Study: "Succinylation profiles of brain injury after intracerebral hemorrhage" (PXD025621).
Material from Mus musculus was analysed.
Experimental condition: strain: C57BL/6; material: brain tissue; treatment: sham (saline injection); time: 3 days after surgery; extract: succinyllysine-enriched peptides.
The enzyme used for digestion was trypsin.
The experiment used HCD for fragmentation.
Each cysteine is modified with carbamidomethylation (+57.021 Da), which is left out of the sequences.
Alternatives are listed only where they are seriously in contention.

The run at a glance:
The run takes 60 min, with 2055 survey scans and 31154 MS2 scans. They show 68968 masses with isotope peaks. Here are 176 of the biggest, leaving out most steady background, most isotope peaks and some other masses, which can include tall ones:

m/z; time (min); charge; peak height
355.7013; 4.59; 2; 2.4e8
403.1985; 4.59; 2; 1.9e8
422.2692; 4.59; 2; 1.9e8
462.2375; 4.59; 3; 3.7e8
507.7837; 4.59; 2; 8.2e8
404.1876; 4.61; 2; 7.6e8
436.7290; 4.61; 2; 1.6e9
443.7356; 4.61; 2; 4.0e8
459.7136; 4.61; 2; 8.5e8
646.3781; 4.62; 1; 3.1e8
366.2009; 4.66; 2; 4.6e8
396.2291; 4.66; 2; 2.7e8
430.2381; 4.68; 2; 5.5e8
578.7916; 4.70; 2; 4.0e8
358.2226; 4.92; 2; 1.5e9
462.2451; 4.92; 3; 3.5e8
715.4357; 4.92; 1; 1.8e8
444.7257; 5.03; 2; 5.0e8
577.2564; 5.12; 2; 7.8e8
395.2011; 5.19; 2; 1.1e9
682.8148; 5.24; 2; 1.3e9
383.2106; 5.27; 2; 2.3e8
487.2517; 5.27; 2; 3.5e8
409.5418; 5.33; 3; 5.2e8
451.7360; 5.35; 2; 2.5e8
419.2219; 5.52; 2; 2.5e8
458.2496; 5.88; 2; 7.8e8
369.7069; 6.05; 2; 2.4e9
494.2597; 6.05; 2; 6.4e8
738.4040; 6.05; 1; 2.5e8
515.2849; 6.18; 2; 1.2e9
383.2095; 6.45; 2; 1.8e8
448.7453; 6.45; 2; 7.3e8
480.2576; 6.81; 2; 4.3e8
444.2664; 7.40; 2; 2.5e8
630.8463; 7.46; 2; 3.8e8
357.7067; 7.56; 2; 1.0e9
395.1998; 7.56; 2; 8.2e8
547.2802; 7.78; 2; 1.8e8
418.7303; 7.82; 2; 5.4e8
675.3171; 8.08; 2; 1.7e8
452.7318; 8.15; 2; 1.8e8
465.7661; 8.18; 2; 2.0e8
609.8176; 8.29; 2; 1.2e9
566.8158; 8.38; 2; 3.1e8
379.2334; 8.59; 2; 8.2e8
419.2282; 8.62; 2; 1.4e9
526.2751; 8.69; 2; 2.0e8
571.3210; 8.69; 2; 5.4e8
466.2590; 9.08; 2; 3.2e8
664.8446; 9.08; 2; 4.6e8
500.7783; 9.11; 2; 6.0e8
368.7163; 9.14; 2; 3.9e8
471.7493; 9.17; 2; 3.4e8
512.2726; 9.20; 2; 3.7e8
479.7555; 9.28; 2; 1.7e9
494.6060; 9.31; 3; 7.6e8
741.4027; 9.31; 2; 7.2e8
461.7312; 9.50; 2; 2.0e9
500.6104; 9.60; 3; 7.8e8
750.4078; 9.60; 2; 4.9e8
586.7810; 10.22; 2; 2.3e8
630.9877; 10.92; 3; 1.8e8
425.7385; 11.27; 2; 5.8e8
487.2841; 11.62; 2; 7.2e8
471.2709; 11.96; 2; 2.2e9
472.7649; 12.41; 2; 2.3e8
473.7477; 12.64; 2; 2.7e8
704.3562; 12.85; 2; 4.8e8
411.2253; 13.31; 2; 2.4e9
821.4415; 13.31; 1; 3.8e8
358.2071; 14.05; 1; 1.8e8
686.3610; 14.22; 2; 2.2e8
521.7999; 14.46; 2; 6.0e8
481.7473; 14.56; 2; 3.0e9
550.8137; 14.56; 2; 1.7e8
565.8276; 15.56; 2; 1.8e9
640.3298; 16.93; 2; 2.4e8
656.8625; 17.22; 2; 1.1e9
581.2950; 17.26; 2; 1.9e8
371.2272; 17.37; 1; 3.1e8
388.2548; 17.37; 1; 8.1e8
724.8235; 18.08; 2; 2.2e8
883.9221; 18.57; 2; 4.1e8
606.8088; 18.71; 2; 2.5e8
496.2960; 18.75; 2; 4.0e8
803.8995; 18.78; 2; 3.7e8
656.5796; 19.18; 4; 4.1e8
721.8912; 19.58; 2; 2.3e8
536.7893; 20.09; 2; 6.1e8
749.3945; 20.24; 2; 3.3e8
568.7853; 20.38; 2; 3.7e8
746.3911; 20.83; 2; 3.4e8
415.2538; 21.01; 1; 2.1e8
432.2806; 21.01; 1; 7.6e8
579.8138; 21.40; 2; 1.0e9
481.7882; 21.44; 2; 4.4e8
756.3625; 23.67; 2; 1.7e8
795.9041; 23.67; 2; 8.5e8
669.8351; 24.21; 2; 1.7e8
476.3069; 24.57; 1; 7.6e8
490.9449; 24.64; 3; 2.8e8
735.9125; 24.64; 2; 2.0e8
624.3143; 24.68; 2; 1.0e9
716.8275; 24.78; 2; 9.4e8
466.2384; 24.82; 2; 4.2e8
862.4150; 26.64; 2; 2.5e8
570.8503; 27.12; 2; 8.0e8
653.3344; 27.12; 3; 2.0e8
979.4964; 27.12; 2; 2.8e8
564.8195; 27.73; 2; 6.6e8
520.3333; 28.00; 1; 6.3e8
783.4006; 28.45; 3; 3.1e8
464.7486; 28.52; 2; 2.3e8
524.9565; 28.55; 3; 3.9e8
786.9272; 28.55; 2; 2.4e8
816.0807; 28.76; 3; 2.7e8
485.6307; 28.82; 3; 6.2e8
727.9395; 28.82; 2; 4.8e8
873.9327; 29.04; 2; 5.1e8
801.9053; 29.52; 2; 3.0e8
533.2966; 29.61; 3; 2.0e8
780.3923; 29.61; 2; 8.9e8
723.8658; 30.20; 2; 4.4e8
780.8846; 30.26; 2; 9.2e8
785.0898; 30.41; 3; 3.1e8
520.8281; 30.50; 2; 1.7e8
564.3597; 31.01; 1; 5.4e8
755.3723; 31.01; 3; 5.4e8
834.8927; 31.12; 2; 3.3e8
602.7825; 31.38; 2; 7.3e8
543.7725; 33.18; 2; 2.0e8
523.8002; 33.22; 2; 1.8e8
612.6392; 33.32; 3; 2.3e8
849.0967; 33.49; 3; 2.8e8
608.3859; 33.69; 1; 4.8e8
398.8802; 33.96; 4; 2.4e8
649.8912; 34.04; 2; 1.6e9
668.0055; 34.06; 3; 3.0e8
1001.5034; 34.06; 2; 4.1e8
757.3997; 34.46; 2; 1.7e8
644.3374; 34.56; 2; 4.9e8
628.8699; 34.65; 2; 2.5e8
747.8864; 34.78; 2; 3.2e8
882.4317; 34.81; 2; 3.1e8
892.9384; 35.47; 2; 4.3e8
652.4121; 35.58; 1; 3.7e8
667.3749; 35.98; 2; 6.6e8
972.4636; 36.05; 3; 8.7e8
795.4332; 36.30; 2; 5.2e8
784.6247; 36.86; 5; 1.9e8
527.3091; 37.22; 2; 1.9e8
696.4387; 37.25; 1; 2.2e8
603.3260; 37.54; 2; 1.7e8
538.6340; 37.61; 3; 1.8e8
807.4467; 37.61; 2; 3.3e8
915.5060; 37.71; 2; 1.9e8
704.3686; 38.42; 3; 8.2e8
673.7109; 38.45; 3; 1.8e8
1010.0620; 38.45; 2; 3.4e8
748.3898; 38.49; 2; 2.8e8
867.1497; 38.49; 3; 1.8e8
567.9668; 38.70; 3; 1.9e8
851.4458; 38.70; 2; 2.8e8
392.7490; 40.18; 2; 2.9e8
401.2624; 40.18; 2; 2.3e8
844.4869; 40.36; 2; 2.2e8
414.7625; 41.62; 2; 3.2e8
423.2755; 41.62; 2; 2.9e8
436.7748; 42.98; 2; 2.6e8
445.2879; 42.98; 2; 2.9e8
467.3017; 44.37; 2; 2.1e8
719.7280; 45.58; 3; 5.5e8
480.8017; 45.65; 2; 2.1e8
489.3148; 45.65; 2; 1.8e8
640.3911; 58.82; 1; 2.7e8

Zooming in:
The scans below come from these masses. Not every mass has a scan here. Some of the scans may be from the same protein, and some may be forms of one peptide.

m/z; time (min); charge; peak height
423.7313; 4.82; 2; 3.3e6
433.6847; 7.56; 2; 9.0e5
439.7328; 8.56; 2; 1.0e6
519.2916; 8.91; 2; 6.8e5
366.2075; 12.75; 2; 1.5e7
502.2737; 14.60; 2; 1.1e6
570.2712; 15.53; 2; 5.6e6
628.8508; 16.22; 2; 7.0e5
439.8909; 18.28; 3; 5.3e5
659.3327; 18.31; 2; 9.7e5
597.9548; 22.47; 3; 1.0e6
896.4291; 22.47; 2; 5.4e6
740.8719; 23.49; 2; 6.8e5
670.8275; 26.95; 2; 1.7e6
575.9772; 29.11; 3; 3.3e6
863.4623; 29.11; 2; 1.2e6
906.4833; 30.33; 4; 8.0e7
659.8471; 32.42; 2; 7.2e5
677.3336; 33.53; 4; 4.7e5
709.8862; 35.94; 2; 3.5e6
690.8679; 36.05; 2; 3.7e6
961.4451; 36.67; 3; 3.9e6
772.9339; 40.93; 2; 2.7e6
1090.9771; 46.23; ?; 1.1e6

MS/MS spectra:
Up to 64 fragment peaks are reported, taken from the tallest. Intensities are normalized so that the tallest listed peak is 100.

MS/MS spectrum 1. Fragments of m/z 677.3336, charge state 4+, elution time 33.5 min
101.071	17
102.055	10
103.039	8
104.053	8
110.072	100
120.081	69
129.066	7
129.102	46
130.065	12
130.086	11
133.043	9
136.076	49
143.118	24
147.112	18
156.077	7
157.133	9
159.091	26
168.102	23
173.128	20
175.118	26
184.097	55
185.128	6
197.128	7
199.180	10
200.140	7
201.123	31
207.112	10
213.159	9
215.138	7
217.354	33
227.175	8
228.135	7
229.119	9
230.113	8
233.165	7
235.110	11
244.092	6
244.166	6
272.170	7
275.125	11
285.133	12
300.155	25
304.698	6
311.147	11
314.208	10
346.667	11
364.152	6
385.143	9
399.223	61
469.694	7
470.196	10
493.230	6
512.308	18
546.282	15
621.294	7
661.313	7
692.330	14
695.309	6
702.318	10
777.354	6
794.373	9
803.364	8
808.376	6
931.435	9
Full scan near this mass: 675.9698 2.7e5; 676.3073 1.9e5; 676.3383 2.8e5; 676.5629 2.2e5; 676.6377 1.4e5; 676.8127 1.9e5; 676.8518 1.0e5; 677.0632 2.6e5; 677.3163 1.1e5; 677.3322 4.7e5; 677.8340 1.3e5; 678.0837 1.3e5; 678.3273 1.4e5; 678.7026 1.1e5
Explained peaks: 175.118 is y1, 546.282 is y4, 661.313 is y5, 808.376 is y6, 695.309 is y11²⁺, 275.125 is b2, 493.230 is b4, 621.294 is b5, 311.147 is b5²⁺, 692.330 is b6, 346.667 is b6²⁺, 101.071 is imm. Q, 110.072 is imm. H, 120.081 is imm. F, 133.043 is imm. C(cam)
Putative peptide: HHFAQAIAILNTHGCNIFDHFSR
How sure: good, 90%
Runners-up: none found
Protein: cGMP-dependent 3',5'-cyclic phosphodiesterase (Pde2a, Q922S4)

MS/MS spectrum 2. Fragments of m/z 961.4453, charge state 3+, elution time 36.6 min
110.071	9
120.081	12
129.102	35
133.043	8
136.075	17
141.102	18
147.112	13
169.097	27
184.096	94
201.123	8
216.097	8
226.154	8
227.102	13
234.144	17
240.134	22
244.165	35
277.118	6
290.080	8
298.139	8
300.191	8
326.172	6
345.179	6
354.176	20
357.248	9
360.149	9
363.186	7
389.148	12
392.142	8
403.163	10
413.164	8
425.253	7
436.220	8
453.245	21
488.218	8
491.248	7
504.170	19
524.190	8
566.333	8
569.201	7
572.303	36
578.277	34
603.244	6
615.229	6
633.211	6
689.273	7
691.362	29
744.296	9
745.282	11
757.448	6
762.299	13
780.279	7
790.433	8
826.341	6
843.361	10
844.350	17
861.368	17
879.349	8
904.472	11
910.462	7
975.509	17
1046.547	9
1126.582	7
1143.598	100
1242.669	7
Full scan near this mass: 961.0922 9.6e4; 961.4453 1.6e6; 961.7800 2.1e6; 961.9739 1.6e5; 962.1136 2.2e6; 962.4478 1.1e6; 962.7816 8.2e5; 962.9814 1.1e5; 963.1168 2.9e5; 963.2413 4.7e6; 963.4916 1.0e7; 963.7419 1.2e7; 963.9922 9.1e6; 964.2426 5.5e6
Explained peaks: 147.112 is y1, 234.144 is y2, 363.186 is y3, 491.248 is y4, 578.277 is y5, 691.362 is y6, 790.433 is y7, 904.472 is y8, 975.509 is y9, 1046.547 is y10, 1143.598 is y11, 572.303 is y11²⁺, 1242.669 is y12, 360.149 is b4, 762.299 is b7, 861.368 is b8, 129.102 is y1-H2O, 345.179 is y3-H2O, 1126.582 is y11-NH3, 744.296 is b7-H2O, 745.282 is b7-NH3, 843.361 is b8-H2O, 844.350 is b8-NH3, 141.102 is int(PA-CO), 169.097 is int(PA), 201.123 is int(LS), 216.097 is int(NT), 240.134 is int(PAA), 277.118 is int(FE), 290.080 is int(CE), 300.191 is int(VLS), 354.176 is int(PAAN), 389.148 is int(CK[Succinyl]), 392.142 is int(FED), 403.163 is int(CEL), 453.245 is int(PAANV), 488.218 is int(CK[Succinyl]V), 566.333 is int(PAANVL), 603.244 is int(DCK[Succinyl]V), 120.081 is imm. F, 133.043 is imm. C(cam)
Putative peptide: GSNTCELVFEDCK[Succinyl]VPAANVLSQESK
How sure: firm, 99%
Runners-up: none found
Protein: Isovaleryl-CoA dehydrogenase, mitochondrial (Ivd, Q9JHI5)

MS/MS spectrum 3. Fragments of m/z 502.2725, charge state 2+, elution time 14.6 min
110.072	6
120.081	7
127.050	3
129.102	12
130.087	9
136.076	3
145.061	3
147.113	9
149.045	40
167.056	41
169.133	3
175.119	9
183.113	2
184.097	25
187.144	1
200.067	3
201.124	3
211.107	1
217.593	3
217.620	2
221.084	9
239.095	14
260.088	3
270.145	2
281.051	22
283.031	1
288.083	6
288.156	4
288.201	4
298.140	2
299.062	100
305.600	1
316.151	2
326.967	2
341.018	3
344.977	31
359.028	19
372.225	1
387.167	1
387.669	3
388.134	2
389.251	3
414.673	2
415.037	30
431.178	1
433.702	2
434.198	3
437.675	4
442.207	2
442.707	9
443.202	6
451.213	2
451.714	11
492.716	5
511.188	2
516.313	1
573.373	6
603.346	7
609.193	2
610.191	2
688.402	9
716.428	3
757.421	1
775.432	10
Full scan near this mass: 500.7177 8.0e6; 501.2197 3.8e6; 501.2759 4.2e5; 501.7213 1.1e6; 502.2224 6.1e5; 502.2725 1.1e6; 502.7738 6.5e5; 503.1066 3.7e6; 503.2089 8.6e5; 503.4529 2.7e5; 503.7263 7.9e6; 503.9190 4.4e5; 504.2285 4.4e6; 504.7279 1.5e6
Explained peaks: 175.119 is y1, 288.201 is y2, 389.251 is y3, 573.373 is y5, 688.402 is y6, 775.432 is y7, 316.151 is b2, 431.178 is b3, 372.225 is y3-NH3, 757.421 is y7-H2O, 298.140 is b2-H2O, 201.124 is a1, 288.156 is a2
Putative peptide: K[Succinyl]SDALTLR
How sure: good, 90%
Runners-up: none found
Protein: V-type proton ATPase subunit D (Atp6v1d, P57746)

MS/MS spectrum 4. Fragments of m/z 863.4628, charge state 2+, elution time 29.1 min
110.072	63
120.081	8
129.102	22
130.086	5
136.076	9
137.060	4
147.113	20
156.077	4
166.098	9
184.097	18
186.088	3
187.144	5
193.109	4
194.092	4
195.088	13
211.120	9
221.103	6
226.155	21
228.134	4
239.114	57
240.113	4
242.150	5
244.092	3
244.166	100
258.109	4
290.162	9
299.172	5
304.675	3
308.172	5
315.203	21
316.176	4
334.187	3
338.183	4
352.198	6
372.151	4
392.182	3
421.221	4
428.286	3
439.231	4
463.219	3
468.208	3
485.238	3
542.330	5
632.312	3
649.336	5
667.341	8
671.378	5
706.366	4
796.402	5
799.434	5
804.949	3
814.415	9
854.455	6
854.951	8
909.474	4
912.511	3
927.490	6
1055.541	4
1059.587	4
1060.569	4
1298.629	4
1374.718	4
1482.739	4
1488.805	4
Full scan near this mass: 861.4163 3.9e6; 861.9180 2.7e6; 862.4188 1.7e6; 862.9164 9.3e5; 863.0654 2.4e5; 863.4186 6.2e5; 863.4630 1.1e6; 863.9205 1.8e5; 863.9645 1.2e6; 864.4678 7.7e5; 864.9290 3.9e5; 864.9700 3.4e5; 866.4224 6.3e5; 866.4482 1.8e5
Explained peaks: 147.113 is y1, 244.166 is y2, 315.203 is y3, 428.286 is y4, 542.330 is y5, 671.378 is y6, 799.434 is y7, 912.511 is y8, 1059.587 is y9, 1374.718 is y11, 239.114 is b2, 352.198 is b3, 439.231 is b4, 667.341 is b5, 814.415 is b6, 927.490 is b7, 1055.541 is b8, 1298.629 is b10, 706.366 is b11²⁺, 1482.739 is b12, 129.102 is y1-H2O, 130.086 is y1-NH3, 226.155 is y2-H2O, 221.103 is b2-H2O, 334.187 is b3-H2O, 421.221 is b4-H2O, 649.336 is b5-H2O, 796.402 is b6-H2O, 909.474 is b7-H2O, 211.120 is a2, 854.455 is precursor-H2O²⁺, 854.951 is precursor-NH3²⁺, 228.134 is int(NL), 242.150 is int(LQ), 244.092 is int(EN), 258.109 is int(QE), 299.172 is int(NLA), 372.151 is int(QEN), 463.219 is int(SK[Succinyl]F), 485.238 is int(LQEN), 110.072 is imm. H, 120.081 is imm. F
Putative peptide: HTISK[Succinyl]FLQENLAPK
How sure: firm, 99%
Runners-up: none found
Protein: Isovaleryl-CoA dehydrogenase, mitochondrial (Ivd, Q9JHI5)

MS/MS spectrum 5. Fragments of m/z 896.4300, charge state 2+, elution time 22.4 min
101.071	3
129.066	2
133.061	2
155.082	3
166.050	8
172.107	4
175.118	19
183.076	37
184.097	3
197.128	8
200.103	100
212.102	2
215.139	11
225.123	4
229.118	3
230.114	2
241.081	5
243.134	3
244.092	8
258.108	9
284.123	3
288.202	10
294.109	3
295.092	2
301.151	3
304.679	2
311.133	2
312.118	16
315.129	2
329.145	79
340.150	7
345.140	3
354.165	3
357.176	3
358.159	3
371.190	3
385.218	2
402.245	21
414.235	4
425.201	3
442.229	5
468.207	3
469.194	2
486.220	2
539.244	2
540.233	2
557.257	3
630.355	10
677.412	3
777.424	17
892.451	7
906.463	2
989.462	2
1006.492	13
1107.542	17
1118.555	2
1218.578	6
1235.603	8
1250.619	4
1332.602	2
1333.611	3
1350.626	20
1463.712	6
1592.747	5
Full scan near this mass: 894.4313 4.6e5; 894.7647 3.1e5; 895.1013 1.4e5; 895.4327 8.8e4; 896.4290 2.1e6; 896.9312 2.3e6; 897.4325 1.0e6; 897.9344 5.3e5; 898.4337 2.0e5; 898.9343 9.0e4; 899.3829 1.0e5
Explained peaks: 175.118 is y1, 288.202 is y2, 402.245 is y3, 630.355 is y4, 777.424 is y5, 892.451 is y6, 1006.492 is y7, 1107.542 is y8, 1235.603 is y9, 1350.626 is y10, 1463.712 is y11, 1592.747 is y12, 200.103 is b2, 329.145 is b3, 442.229 is b4, 557.257 is b5, 385.218 is y3-NH3, 989.462 is y7-NH3, 1218.578 is y9-NH3, 1333.611 is y10-NH3, 183.076 is b2-NH3, 311.133 is b3-H2O, 312.118 is b3-NH3, 425.201 is b4-NH3, 539.244 is b5-H2O, 540.233 is b5-NH3, 172.107 is a2, 301.151 is a3, 414.235 is a4, 212.102 is int(QT-H2O), 215.139 is int(EI-CO), 225.123 is int(EI-H2O), 229.118 is int(ID), 230.114 is int(QT), 243.134 is int(EI), 244.092 is int(DQ), 258.108 is int(QE), 340.150 is int(EID-H2O), 345.140 is int(DQT), 357.176 is int(IDQ), 358.159 is int(EID), 371.190 is int(QEI), 486.220 is int(QEID), 101.071 is imm. Q
Putative peptide: AQEIDQTNDFK[Succinyl]NLR
How sure: firm, 99%
Runners-up: none found
Protein: Isovaleryl-CoA dehydrogenase, mitochondrial (Ivd, Q9JHI5)

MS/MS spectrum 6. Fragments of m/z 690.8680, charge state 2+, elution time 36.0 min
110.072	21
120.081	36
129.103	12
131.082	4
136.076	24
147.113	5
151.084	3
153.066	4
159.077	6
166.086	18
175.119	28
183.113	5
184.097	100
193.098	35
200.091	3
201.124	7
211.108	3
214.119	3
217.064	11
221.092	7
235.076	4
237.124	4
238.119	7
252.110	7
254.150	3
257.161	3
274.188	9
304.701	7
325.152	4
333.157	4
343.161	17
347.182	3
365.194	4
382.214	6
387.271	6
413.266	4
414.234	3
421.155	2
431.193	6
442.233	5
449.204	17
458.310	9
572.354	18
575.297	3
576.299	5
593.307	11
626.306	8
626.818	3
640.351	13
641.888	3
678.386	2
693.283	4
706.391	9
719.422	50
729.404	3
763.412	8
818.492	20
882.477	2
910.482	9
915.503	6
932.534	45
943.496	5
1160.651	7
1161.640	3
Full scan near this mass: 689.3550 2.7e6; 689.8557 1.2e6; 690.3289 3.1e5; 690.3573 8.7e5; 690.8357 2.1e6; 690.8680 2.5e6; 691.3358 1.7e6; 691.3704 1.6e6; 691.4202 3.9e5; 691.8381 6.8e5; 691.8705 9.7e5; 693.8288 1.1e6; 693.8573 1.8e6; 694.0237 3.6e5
Explained peaks: 175.119 is y1, 274.188 is y2, 387.271 is y3, 458.310 is y4, 572.354 is y5, 719.422 is y6, 818.492 is y7, 932.534 is y8, 1160.651 is y9, 221.092 is b2, 449.204 is b3, 257.161 is y2-NH3, 915.503 is y8-NH3, 431.193 is b3-H2O, 193.098 is a2, 214.119 is int(NV), 333.157 is int(FNA), 343.161 is int(K[Succinyl]N), 442.233 is int(K[Succinyl]NV), 120.081 is imm. F, 136.076 is imm. Y
Putative peptide: GYK[Succinyl]NVFNALVR
How sure: firm, 99%
Runners-up: none found
Protein: Mitochondrial 2-oxoglutarate/malate carrier protein (Slc25a11, Q9CR62)

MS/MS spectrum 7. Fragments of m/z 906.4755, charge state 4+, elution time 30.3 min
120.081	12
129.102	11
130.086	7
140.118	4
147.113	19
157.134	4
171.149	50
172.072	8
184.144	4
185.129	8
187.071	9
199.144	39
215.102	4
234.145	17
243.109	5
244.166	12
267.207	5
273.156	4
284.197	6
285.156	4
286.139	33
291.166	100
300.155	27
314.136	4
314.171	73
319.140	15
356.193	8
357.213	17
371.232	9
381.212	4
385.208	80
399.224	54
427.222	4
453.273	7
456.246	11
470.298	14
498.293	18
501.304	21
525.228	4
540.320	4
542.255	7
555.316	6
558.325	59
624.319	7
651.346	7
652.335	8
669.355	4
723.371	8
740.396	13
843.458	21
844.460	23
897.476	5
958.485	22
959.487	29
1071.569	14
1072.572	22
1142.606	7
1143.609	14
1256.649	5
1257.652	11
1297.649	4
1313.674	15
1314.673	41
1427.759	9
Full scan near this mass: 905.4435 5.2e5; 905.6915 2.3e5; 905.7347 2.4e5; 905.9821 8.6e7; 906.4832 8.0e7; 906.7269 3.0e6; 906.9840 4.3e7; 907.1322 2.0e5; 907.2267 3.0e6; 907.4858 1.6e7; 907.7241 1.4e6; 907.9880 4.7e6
Explained peaks: none
Putative peptide: unknown

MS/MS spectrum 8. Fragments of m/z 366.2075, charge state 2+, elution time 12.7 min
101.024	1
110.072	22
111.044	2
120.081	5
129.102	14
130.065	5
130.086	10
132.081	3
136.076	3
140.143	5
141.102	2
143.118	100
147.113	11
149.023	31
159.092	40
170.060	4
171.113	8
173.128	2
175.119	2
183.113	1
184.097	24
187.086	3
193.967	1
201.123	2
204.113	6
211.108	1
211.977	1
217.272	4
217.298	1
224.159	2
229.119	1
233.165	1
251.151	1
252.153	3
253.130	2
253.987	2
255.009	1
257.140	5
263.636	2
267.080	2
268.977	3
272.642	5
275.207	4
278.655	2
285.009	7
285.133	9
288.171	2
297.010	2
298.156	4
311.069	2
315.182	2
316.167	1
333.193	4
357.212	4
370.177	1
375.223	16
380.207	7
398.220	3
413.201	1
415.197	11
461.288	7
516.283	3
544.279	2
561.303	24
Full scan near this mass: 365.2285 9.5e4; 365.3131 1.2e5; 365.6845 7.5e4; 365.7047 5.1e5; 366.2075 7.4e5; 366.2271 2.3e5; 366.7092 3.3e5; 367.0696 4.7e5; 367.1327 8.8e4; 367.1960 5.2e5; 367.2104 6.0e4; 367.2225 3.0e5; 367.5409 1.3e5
Explained peaks: none
Putative peptide: no peptide assigned

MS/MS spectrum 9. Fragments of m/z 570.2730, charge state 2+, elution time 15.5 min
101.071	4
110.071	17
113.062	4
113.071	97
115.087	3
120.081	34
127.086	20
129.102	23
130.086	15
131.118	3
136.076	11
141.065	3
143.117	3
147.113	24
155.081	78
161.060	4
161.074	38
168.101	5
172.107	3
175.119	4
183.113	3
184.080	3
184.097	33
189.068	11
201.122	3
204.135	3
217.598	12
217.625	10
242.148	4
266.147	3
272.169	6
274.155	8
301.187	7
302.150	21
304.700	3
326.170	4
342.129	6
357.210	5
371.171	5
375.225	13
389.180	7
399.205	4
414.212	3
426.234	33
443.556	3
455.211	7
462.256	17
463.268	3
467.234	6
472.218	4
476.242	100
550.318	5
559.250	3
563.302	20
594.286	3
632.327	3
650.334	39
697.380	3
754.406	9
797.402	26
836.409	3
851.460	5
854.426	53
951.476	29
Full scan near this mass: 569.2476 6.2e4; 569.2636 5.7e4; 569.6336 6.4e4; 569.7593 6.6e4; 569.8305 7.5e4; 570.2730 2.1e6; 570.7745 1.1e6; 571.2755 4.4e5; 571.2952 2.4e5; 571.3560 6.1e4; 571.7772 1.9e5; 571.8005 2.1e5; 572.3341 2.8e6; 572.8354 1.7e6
Explained peaks: 147.113 is y1, 375.225 is y2, 462.256 is y3, 563.302 is y4, 650.334 is y5, 797.402 is y6, 399.205 is y6²⁺, 854.426 is y7, 951.476 is y8, 476.242 is y8²⁺, 189.068 is b2, 129.102 is y1-H2O, 130.086 is y1-NH3, 357.210 is y2-H2O, 632.327 is y5-H2O, 836.409 is y7-H2O, 467.234 is y8-H2O²⁺, 161.074 is a2, 127.086 is int(PG-CO), 155.081 is int(PG), 302.150 is int(PGF), 389.180 is int(PGFS), 120.081 is imm. F
Putative peptide: GMPGFSTSK[Succinyl]K
How sure: firm, 99%
Runners-up: none found
Protein: Isovaleryl-CoA dehydrogenase, mitochondrial (Ivd, Q9JHI5)

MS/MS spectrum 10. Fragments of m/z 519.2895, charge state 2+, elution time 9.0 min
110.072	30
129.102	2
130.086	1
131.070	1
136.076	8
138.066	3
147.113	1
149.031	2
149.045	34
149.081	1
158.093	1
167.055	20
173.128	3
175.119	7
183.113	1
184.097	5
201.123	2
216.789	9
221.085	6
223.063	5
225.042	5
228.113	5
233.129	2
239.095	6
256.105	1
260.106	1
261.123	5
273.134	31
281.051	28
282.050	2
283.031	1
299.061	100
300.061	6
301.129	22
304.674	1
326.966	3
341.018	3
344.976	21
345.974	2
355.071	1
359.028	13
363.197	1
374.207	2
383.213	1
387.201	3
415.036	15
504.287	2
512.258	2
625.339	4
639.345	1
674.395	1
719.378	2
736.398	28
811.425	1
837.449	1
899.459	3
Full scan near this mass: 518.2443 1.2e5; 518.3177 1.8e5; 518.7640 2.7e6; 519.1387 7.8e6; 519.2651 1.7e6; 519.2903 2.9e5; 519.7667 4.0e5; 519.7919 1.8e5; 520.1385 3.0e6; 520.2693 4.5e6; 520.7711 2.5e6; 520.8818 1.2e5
Explained peaks: 175.119 is y1, 504.287 is y5, 674.395 is y7, 837.449 is y8, 201.123 is b2, 158.093 is y1-NH3, 183.113 is b2-H2O, 173.128 is a2, 136.076 is imm. Y
Putative peptide: SLYGLGGSKR
How sure: tentative, 60%
Runners-up: other [tentative, 40%]
Protein: Keratin, type II cytoskeletal 6B (KRT6B, P04259, Homo sapiens) (or a close relative), a common contaminant, if the peptide is right
Looks chimeric with: HYPYISTR, 2+, precursor 518.76. Ions: 301.129 is b2, 363.197 is y3, 639.345 is y5, 736.398 is y6, 899.459 is y7

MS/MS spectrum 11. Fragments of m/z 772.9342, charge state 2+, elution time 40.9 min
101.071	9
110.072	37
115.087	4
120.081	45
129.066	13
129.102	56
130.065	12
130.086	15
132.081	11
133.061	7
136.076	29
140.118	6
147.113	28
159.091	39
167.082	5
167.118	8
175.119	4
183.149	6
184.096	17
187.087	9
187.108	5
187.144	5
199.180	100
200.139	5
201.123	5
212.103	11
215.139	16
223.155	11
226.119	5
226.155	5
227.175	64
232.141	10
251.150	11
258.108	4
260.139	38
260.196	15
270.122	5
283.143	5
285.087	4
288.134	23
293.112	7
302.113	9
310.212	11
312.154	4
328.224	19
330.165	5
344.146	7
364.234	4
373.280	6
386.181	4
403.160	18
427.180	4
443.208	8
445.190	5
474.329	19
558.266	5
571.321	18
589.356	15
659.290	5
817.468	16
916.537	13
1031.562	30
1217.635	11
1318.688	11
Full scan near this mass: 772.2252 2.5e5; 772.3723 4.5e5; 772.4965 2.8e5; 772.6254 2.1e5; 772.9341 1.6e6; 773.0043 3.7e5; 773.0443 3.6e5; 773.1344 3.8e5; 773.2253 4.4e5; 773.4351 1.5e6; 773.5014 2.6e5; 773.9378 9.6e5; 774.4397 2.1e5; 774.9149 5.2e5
Explained peaks: 147.113 is y1, 260.196 is y2, 373.280 is y3, 474.329 is y4, 589.356 is y5, 817.468 is y6, 916.537 is y7, 1031.562 is y8, 1217.635 is y9, 1318.688 is y10, 227.175 is b2, 328.224 is b3, 129.102 is y1-H2O, 130.086 is y1-NH3, 310.212 is b3-H2O, 199.180 is a2, 187.144 is int(LT-CO), 215.139 is int(LT), 260.139 is int(TW-CO), 270.122 is int(TW-H2O), 288.134 is int(TW), 302.113 is int(WD), 312.154 is int(DTL-H2O), 330.165 is int(DTL), 344.146 is int(K[Succinyl]D), 403.160 is int(TWD), 427.180 is int(K[Succinyl]DT-H2O), 445.190 is int(K[Succinyl]DT), 159.091 is imm. W
Putative peptide: LLTWDVK[Succinyl]DTLIK
How sure: firm, 99%
Runners-up: none found
Protein: Haloacid dehalogenase-like hydrolase domain-containing protein 3 (Hdhd3, Q9CYW4)

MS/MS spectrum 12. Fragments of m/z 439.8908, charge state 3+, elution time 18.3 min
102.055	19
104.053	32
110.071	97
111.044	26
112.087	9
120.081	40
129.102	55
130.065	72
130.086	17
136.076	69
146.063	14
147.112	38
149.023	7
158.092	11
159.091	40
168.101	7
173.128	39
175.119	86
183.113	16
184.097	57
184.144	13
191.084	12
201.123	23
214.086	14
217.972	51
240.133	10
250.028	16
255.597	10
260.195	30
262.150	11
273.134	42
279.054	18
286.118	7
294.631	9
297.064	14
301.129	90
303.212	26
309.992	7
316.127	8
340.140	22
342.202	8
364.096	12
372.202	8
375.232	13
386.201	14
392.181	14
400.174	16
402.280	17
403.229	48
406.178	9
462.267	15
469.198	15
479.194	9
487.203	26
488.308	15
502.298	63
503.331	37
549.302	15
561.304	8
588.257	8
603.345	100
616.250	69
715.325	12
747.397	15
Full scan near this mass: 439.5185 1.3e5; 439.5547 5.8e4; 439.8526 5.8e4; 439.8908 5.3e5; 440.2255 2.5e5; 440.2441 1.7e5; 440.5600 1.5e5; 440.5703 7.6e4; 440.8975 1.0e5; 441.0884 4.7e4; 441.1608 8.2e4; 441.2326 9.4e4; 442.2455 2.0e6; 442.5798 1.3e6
Explained peaks: 175.119 is y1, 403.229 is y2, 502.298 is y3, 603.345 is y4, 301.129 is b2, 487.203 is b3, 616.250 is b4, 715.325 is b5, 158.092 is y1-NH3, 386.201 is y2-NH3, 469.198 is b3-H2O, 273.134 is a2, 588.257 is a4, 173.128 is int(VT-CO), 183.113 is int(VT-H2O), 201.123 is int(VT), 316.127 is int(WE), 479.194 is int(YWE), 102.055 is imm. E, 110.071 is imm. H, 112.087 is imm. R-NH3, 136.076 is imm. Y, 159.091 is imm. W
Putative peptide: HYWEVTVK[Succinyl]R
How sure: firm, 99%
Runners-up: none found
Protein: SPRY domain-containing protein 4 (Spryd4, Q91WK1)

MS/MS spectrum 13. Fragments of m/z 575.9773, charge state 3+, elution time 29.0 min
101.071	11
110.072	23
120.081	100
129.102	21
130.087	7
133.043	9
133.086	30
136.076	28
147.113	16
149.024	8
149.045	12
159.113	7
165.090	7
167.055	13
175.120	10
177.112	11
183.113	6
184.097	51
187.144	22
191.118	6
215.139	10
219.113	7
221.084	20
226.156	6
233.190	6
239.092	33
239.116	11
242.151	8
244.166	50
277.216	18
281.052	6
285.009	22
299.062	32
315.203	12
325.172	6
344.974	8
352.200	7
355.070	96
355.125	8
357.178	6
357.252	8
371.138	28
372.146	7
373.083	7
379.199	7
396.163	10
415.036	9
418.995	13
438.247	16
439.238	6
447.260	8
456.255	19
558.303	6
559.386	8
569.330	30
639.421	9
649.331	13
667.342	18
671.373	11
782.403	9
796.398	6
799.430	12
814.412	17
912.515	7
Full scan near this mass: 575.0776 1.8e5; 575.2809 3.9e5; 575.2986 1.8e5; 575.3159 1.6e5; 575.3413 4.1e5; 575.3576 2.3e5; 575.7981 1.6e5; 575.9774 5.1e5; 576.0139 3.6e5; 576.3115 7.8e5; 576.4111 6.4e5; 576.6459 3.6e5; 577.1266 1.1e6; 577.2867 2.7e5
Same neutral mass as scan 4, in a different charge state and at about the same time. Shared peaks include scan 4's b5, b6, y1, y2, y3, y6, y7 and y8.
Explained peaks: 147.113 is y1, 244.166 is y2, 315.203 is y3, 671.373 is y6, 799.430 is y7, 912.515 is y8, 239.116 is b2, 352.200 is b3, 667.342 is b5, 814.412 is b6, 129.102 is y1-H2O, 130.087 is y1-NH3, 226.156 is y2-H2O, 782.403 is y7-NH3, 649.331 is b5-H2O, 325.172 is b5-H2O²⁺, 796.398 is b6-H2O, 357.178 is int(ENL), 101.071 is imm. Q, 110.072 is imm. H, 120.081 is imm. F
Putative peptide: HTISK[Succinyl]FLQENLAPK
How sure: firm, 99%
Runners-up: none found
Protein: Isovaleryl-CoA dehydrogenase, mitochondrial (Ivd, Q9JHI5)

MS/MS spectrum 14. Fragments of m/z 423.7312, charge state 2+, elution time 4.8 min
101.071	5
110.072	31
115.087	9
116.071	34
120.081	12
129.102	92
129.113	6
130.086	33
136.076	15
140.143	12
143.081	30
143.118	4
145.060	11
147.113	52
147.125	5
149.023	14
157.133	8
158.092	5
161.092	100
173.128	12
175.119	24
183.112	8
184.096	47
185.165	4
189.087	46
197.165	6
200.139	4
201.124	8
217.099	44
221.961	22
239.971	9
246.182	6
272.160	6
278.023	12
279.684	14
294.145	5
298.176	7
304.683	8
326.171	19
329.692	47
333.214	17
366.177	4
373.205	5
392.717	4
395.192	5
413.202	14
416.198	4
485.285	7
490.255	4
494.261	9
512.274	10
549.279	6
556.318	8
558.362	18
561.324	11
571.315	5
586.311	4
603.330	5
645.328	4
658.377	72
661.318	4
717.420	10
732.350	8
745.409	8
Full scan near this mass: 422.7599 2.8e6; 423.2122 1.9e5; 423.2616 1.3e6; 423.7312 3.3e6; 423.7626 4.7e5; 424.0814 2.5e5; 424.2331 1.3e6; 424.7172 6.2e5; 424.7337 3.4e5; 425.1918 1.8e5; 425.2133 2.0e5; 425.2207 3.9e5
Explained peaks: 147.113 is y1, 246.182 is y2, 333.214 is y3, 561.324 is y4, 658.377 is y5, 329.692 is y5²⁺, 745.409 is y6, 373.205 is y6²⁺, 189.087 is b2, 129.102 is y1-H2O, 130.086 is y1-NH3, 272.160 is y4-H2O²⁺, 161.092 is a2, 395.192 is int(SPK[Succinyl]-H2O), 413.202 is int(SPK[Succinyl]), 512.274 is int(PK[Succinyl]SV)
Putative peptide: TSPK[Succinyl]SVK
How sure: firm, 99%
Runners-up: none found
Protein: Mitochondrial 2-oxoglutarate/malate carrier protein (Slc25a11, Q9CR62)

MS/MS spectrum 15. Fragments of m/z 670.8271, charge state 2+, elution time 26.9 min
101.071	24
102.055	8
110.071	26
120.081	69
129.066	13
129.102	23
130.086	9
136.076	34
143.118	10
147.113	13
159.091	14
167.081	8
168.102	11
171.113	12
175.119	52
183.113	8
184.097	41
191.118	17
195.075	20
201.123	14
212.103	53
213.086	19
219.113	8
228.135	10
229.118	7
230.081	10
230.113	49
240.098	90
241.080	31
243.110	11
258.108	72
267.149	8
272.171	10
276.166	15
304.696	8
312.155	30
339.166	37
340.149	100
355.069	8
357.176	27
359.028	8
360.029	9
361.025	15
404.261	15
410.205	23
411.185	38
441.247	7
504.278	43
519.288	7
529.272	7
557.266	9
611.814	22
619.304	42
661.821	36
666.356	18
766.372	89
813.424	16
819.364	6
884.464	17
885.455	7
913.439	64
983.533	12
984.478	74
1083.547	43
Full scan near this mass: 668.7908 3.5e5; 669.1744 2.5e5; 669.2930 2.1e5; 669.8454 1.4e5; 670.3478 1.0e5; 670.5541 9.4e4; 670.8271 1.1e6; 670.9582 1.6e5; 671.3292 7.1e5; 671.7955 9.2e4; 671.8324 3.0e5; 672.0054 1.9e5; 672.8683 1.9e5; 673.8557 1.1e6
Explained peaks: 175.119 is y1, 276.166 is y2, 504.278 is y3, 619.304 is y4, 766.372 is y5, 913.439 is y6, 984.478 is y7, 1083.547 is y8, 258.108 is b2, 357.176 is b3, 240.098 is b2-H2O, 241.080 is b2-NH3, 339.166 is b3-H2O, 340.149 is b3-NH3, 410.205 is b4-H2O, 411.185 is b4-NH3, 557.266 is b5-H2O, 819.364 is b7-H2O, 101.071 is a1, 230.113 is a2, 661.821 is precursor-H2O²⁺, 143.118 is int(VA-CO), 171.113 is int(VA), 191.118 is int(AF-CO), 201.123 is int(EV-CO), 219.113 is int(AF), 229.118 is int(EV), 102.055 is imm. E, 120.081 is imm. F
Putative peptide: QEVAFFDK[Succinyl]TR
How sure: firm, 99%
Runners-up: none found
Protein: ATP-binding cassette sub-family B member 10, mitochondrial (Abcb10, Q9JI39)

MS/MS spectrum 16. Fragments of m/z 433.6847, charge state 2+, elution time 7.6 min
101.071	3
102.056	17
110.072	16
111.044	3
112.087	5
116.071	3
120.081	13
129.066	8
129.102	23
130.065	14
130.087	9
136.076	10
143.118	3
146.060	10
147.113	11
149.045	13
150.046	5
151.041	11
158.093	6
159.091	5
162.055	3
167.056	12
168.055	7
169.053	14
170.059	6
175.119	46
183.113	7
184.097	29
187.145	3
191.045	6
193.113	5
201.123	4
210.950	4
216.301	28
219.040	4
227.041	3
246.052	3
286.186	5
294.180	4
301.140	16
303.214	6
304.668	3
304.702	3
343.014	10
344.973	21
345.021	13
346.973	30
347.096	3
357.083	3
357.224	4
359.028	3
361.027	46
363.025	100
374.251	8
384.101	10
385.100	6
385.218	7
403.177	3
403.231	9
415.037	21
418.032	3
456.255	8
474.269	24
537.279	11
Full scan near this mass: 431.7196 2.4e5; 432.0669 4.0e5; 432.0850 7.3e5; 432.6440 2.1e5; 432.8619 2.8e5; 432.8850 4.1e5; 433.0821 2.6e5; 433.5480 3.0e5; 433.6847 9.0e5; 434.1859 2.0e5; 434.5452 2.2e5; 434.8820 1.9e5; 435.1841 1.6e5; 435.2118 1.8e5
Explained peaks: none
Putative peptide: no confident match

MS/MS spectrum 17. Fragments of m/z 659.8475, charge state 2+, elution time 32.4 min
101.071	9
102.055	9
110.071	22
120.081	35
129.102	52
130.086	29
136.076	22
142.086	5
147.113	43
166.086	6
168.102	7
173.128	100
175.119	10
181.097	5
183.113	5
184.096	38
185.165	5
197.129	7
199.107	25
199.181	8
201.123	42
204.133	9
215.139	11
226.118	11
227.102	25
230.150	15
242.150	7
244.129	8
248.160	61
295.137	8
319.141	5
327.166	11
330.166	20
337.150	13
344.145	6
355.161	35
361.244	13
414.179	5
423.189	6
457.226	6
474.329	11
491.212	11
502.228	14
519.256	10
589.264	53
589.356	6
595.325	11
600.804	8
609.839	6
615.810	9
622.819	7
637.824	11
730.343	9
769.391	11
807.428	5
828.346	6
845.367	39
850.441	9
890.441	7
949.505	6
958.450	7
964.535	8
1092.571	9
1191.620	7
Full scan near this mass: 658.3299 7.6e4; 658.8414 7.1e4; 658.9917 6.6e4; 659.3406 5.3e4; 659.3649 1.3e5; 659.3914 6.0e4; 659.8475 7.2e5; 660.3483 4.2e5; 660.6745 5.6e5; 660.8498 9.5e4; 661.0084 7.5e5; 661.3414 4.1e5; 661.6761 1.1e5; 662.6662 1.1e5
Explained peaks: 147.113 is y1, 474.329 is y4, 589.356 is y5, 502.228 is b4, 730.343 is b5, 845.367 is b6, 423.189 is b6²⁺, 129.102 is y1-H2O, 130.086 is y1-NH3, 600.804 is y9-NH3²⁺, 828.346 is b6-NH3, 414.179 is b6-H2O²⁺
Putative peptide: TWDVK[Succinyl]DTLIK
How sure: speculative, 30%
Runners-up: TVVTGEDQQLTK [speculative, 25%]; other [tentative, 45%]
Another sequence also explains some of the peaks.
Protein: Haloacid dehalogenase-like hydrolase domain-containing protein 3 (Hdhd3, Q9CYW4), if the peptide is right

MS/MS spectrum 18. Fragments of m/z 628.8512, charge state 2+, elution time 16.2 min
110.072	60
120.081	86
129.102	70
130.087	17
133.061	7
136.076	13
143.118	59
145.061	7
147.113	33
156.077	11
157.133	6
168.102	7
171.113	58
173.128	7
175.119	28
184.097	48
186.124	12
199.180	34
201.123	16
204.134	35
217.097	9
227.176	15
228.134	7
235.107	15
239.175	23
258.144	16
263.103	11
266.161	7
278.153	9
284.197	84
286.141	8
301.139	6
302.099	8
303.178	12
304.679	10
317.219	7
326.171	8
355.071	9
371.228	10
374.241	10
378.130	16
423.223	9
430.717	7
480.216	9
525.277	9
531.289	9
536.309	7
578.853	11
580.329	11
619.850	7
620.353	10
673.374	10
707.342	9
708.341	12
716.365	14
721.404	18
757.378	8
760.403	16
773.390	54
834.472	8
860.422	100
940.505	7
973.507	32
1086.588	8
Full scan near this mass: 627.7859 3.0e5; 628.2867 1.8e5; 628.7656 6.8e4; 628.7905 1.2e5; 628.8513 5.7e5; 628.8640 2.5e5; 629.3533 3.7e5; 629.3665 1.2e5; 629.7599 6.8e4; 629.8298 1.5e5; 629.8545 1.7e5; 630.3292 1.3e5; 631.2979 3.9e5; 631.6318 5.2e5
Explained peaks: 175.119 is y1, 303.178 is y2, 531.289 is y3, 716.365 is y5, 773.390 is y6, 860.422 is y7, 430.717 is y7²⁺, 973.507 is y8, 1086.588 is y9, 171.113 is b2, 284.197 is b3, 143.118 is a2, 619.850 is precursor-H2O²⁺, 258.144 is int(LSG), 371.228 is int(LLSG), 620.353 is precursor-H2O²⁺ isotope
Putative peptide: GILLSGGQK[Succinyl]QR
How sure: firm, 99%
Runners-up: none found
Protein: ATP-binding cassette sub-family B member 10, mitochondrial (Abcb10, Q9JI39)

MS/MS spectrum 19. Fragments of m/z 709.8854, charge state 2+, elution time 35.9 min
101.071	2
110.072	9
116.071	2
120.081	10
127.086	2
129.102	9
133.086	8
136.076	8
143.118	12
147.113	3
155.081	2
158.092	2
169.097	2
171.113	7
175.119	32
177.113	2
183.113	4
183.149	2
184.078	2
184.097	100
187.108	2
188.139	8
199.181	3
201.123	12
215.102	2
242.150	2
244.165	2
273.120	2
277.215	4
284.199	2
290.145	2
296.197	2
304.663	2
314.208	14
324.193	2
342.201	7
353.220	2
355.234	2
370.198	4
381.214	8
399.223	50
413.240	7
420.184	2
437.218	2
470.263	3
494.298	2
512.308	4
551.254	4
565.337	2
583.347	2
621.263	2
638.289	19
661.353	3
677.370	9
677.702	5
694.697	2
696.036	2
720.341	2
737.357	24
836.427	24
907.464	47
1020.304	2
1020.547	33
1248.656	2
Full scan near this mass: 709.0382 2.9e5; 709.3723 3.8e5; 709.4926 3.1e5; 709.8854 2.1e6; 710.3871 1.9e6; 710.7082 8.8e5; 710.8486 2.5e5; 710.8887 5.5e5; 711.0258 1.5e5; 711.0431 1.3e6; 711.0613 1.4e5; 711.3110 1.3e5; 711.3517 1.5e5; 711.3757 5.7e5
Explained peaks: 175.119 is y1, 290.145 is y2, 437.218 is y3, 551.254 is y4, 638.289 is y5, 737.357 is y6, 836.427 is y7, 907.464 is y8, 1020.547 is y9, 1248.656 is y10, 171.113 is b2, 399.223 is b3, 512.308 is b4, 583.347 is b5, 158.092 is y1-NH3, 273.120 is y2-NH3, 420.184 is y3-NH3, 621.263 is y5-NH3, 381.214 is b3-H2O, 494.298 is b4-H2O, 565.337 is b5-H2O, 143.118 is a2, 169.097 is int(VS-H2O), 187.108 is int(VS), 284.199 is int(LAV), 314.208 is int(LK[Succinyl]-CO), 342.201 is int(LK[Succinyl]), 413.240 is int(K[Succinyl]LA), 120.081 is imm. F
Putative peptide: GLK[Succinyl]LAVVSNFDR
How sure: firm, 99%
Runners-up: none found
Protein: Haloacid dehalogenase-like hydrolase domain-containing protein 3 (Hdhd3, Q9CYW4)

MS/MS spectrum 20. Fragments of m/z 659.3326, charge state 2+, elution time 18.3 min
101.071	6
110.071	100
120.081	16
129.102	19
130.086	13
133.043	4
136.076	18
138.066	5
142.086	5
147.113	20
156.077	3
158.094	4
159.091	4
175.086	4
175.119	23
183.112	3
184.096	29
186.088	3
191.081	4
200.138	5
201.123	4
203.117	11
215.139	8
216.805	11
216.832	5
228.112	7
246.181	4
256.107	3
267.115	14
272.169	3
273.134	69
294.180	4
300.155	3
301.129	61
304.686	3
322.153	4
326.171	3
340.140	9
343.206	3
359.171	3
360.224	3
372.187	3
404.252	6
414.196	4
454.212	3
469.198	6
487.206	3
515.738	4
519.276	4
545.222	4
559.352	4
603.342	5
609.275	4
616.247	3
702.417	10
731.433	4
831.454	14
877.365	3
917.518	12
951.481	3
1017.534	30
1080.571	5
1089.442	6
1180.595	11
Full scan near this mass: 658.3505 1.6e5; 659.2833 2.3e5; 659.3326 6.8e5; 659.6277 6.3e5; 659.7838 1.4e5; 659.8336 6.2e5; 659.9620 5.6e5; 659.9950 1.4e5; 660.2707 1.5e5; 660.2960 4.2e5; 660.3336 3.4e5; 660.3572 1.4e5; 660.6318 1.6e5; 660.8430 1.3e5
Same neutral mass as scan 12, at another charge and at about the same time. Recurring here: scan 12's b2, b3, b4, y1 and y4.
Explained peaks: 175.119 is y1, 603.342 is y4, 702.417 is y5, 831.454 is y6, 1017.534 is y7, 1180.595 is y8, 301.129 is b2, 487.206 is b3, 616.247 is b4, 158.094 is y1-NH3, 469.198 is b3-H2O, 273.134 is a2, 183.112 is int(VT-H2O), 201.123 is int(VT), 110.071 is imm. H, 136.076 is imm. Y, 159.091 is imm. W
Putative peptide: HYWEVTVK[Succinyl]R
How sure: firm, 99%
Runners-up: none found
Protein: SPRY domain-containing protein 4 (Spryd4, Q91WK1)

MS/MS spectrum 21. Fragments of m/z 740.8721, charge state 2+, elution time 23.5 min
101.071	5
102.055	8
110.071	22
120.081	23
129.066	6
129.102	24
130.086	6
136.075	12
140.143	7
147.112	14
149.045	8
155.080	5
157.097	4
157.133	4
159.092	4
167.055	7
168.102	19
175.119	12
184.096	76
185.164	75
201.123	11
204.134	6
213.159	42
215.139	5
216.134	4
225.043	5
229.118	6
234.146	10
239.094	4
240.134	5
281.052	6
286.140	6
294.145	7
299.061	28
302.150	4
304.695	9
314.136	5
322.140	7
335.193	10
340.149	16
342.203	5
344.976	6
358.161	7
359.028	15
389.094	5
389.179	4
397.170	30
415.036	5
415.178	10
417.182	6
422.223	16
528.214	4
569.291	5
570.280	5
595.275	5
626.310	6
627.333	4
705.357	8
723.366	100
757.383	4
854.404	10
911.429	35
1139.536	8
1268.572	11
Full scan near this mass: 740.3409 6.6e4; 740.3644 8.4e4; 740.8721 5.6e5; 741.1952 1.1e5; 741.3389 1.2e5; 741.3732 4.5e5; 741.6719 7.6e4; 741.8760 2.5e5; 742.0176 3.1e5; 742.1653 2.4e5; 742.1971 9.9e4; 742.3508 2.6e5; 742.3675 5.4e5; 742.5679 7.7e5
Explained peaks: 147.112 is y1, 234.146 is y2, 335.193 is y3, 422.223 is y4, 569.291 is y5, 626.310 is y6, 723.366 is y7, 854.404 is y8, 911.429 is y9, 1139.536 is y10, 1268.572 is y11, 213.159 is b2, 342.203 is b3, 627.333 is b5, 129.102 is y1-H2O, 130.086 is y1-NH3, 216.134 is y2-H2O, 705.357 is y7-H2O, 185.164 is a2, 155.080 is int(PG), 201.123 is int(VE-CO), 229.118 is int(VE), 286.140 is int(K[Succinyl]G), 302.150 is int(PGF), 340.149 is int(EK[Succinyl]-H2O), 358.161 is int(EK[Succinyl]), 389.179 is int(PGFS), 397.170 is int(EK[Succinyl]G-H2O), 415.178 is int(EK[Succinyl]G), 417.182 is int(K[Succinyl]GM), 102.055 is imm. E, 120.081 is imm. F
Putative peptide: IVEK[Succinyl]GMPGFSTSK
How sure: good, 90%
Runners-up: none found
Protein: Isovaleryl-CoA dehydrogenase, mitochondrial (Ivd, Q9JHI5)

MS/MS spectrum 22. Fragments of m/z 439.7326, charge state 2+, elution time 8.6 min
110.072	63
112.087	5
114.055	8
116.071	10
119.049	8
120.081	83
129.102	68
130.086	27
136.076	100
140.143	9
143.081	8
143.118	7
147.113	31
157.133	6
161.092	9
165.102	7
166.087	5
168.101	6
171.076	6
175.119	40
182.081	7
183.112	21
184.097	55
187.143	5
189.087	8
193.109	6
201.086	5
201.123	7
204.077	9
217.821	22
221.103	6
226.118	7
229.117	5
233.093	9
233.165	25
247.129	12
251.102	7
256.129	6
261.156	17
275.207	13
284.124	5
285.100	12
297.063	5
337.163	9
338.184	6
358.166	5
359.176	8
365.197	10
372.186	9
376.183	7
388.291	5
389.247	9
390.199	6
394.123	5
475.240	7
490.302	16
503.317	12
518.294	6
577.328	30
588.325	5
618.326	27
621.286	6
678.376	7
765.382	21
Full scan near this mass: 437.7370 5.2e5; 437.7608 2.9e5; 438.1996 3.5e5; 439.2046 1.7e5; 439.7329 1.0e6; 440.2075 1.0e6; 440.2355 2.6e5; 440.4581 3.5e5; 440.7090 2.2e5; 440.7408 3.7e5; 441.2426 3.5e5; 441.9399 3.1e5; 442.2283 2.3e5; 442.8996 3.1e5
Explained peaks: 175.119 is y1, 389.247 is y3, 490.302 is y4, 577.328 is y5, 678.376 is y6, 114.055 is b1, 201.086 is b2, 284.124 is b3-H2O, 112.087 is imm. R-NH3
Putative peptide: [Acetyl]-ASTSTTIR
How sure: good, 90%
Runners-up: none found
Protein: Keratin, type II cytoskeletal 6B (KRT6B, P04259, Homo sapiens) (or a close relative), a common contaminant

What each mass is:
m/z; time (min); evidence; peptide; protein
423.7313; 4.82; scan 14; TSPK[Succinyl]SVK; Slc25a11
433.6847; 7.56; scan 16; unlabelled; -
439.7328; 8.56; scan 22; [Acetyl]-ASTSTTIR; KRT6B of Homo sapiens (or a close relative), a contaminant
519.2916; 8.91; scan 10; SLYGLGGSKR (uncertain); KRT6B of Homo sapiens (or a close relative), a contaminant, if the peptide is right
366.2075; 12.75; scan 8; unlabelled; -
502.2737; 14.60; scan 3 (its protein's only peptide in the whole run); K[Succinyl]SDALTLR; Atp6v1d (rests on one peptide)
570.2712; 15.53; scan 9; GMPGFSTSK[Succinyl]K; Ivd
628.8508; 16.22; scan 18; GILLSGGQK[Succinyl]QR; Abcb10
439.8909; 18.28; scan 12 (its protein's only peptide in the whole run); HYWEVTVK[Succinyl]R; Spryd4 (rests on one peptide)
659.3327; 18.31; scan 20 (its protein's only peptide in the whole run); HYWEVTVK[Succinyl]R; Spryd4 (rests on one peptide)
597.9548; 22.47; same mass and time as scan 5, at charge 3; AQEIDQTNDFK[Succinyl]NLR; Ivd
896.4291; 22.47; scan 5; AQEIDQTNDFK[Succinyl]NLR; Ivd
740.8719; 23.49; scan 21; IVEK[Succinyl]GMPGFSTSK; Ivd
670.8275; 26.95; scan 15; QEVAFFDK[Succinyl]TR; Abcb10
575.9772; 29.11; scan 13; HTISK[Succinyl]FLQENLAPK; Ivd
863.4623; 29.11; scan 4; HTISK[Succinyl]FLQENLAPK; Ivd
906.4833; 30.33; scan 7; unlabelled; -
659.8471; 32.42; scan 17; TWDVK[Succinyl]DTLIK (only a guess); Hdhd3, if the peptide is right
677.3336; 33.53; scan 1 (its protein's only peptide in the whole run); HHFAQAIAILNTHGCNIFDHFSR; Pde2a (rests on one peptide)
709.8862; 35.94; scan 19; GLK[Succinyl]LAVVSNFDR; Hdhd3
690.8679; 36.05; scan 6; GYK[Succinyl]NVFNALVR; Slc25a11
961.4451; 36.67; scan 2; GSNTCELVFEDCK[Succinyl]VPAANVLSQESK; Ivd
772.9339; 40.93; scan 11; LLTWDVK[Succinyl]DTLIK; Hdhd3
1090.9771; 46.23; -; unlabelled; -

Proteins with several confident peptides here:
- Scans 2, 4, 5, 9, 13 and 21: 5 peptides of Isovaleryl-CoA dehydrogenase, mitochondrial (Ivd, Q9JHI5). These scans cover residues 52-79, 227-240 and 248-272 of its 424 residues.
- Scans 6 and 14: 2 peptides of Mitochondrial 2-oxoglutarate/malate carrier protein (Slc25a11, Q9CR62). These scans cover residues 18-24 and 160-170 of its 314 residues.
- Scans 11 and 19: 2 peptides of Haloacid dehalogenase-like hydrolase domain-containing protein 3 (Hdhd3, Q9CYW4). These scans cover residues 9-20 and 128-139 of its 251 residues. Scan 17 may belong here too.
- Scans 15 and 18: 2 peptides of ATP-binding cassette sub-family B member 10, mitochondrial (Abcb10, Q9JI39). These scans cover residues 223-232 and 596-606 of its 715 residues.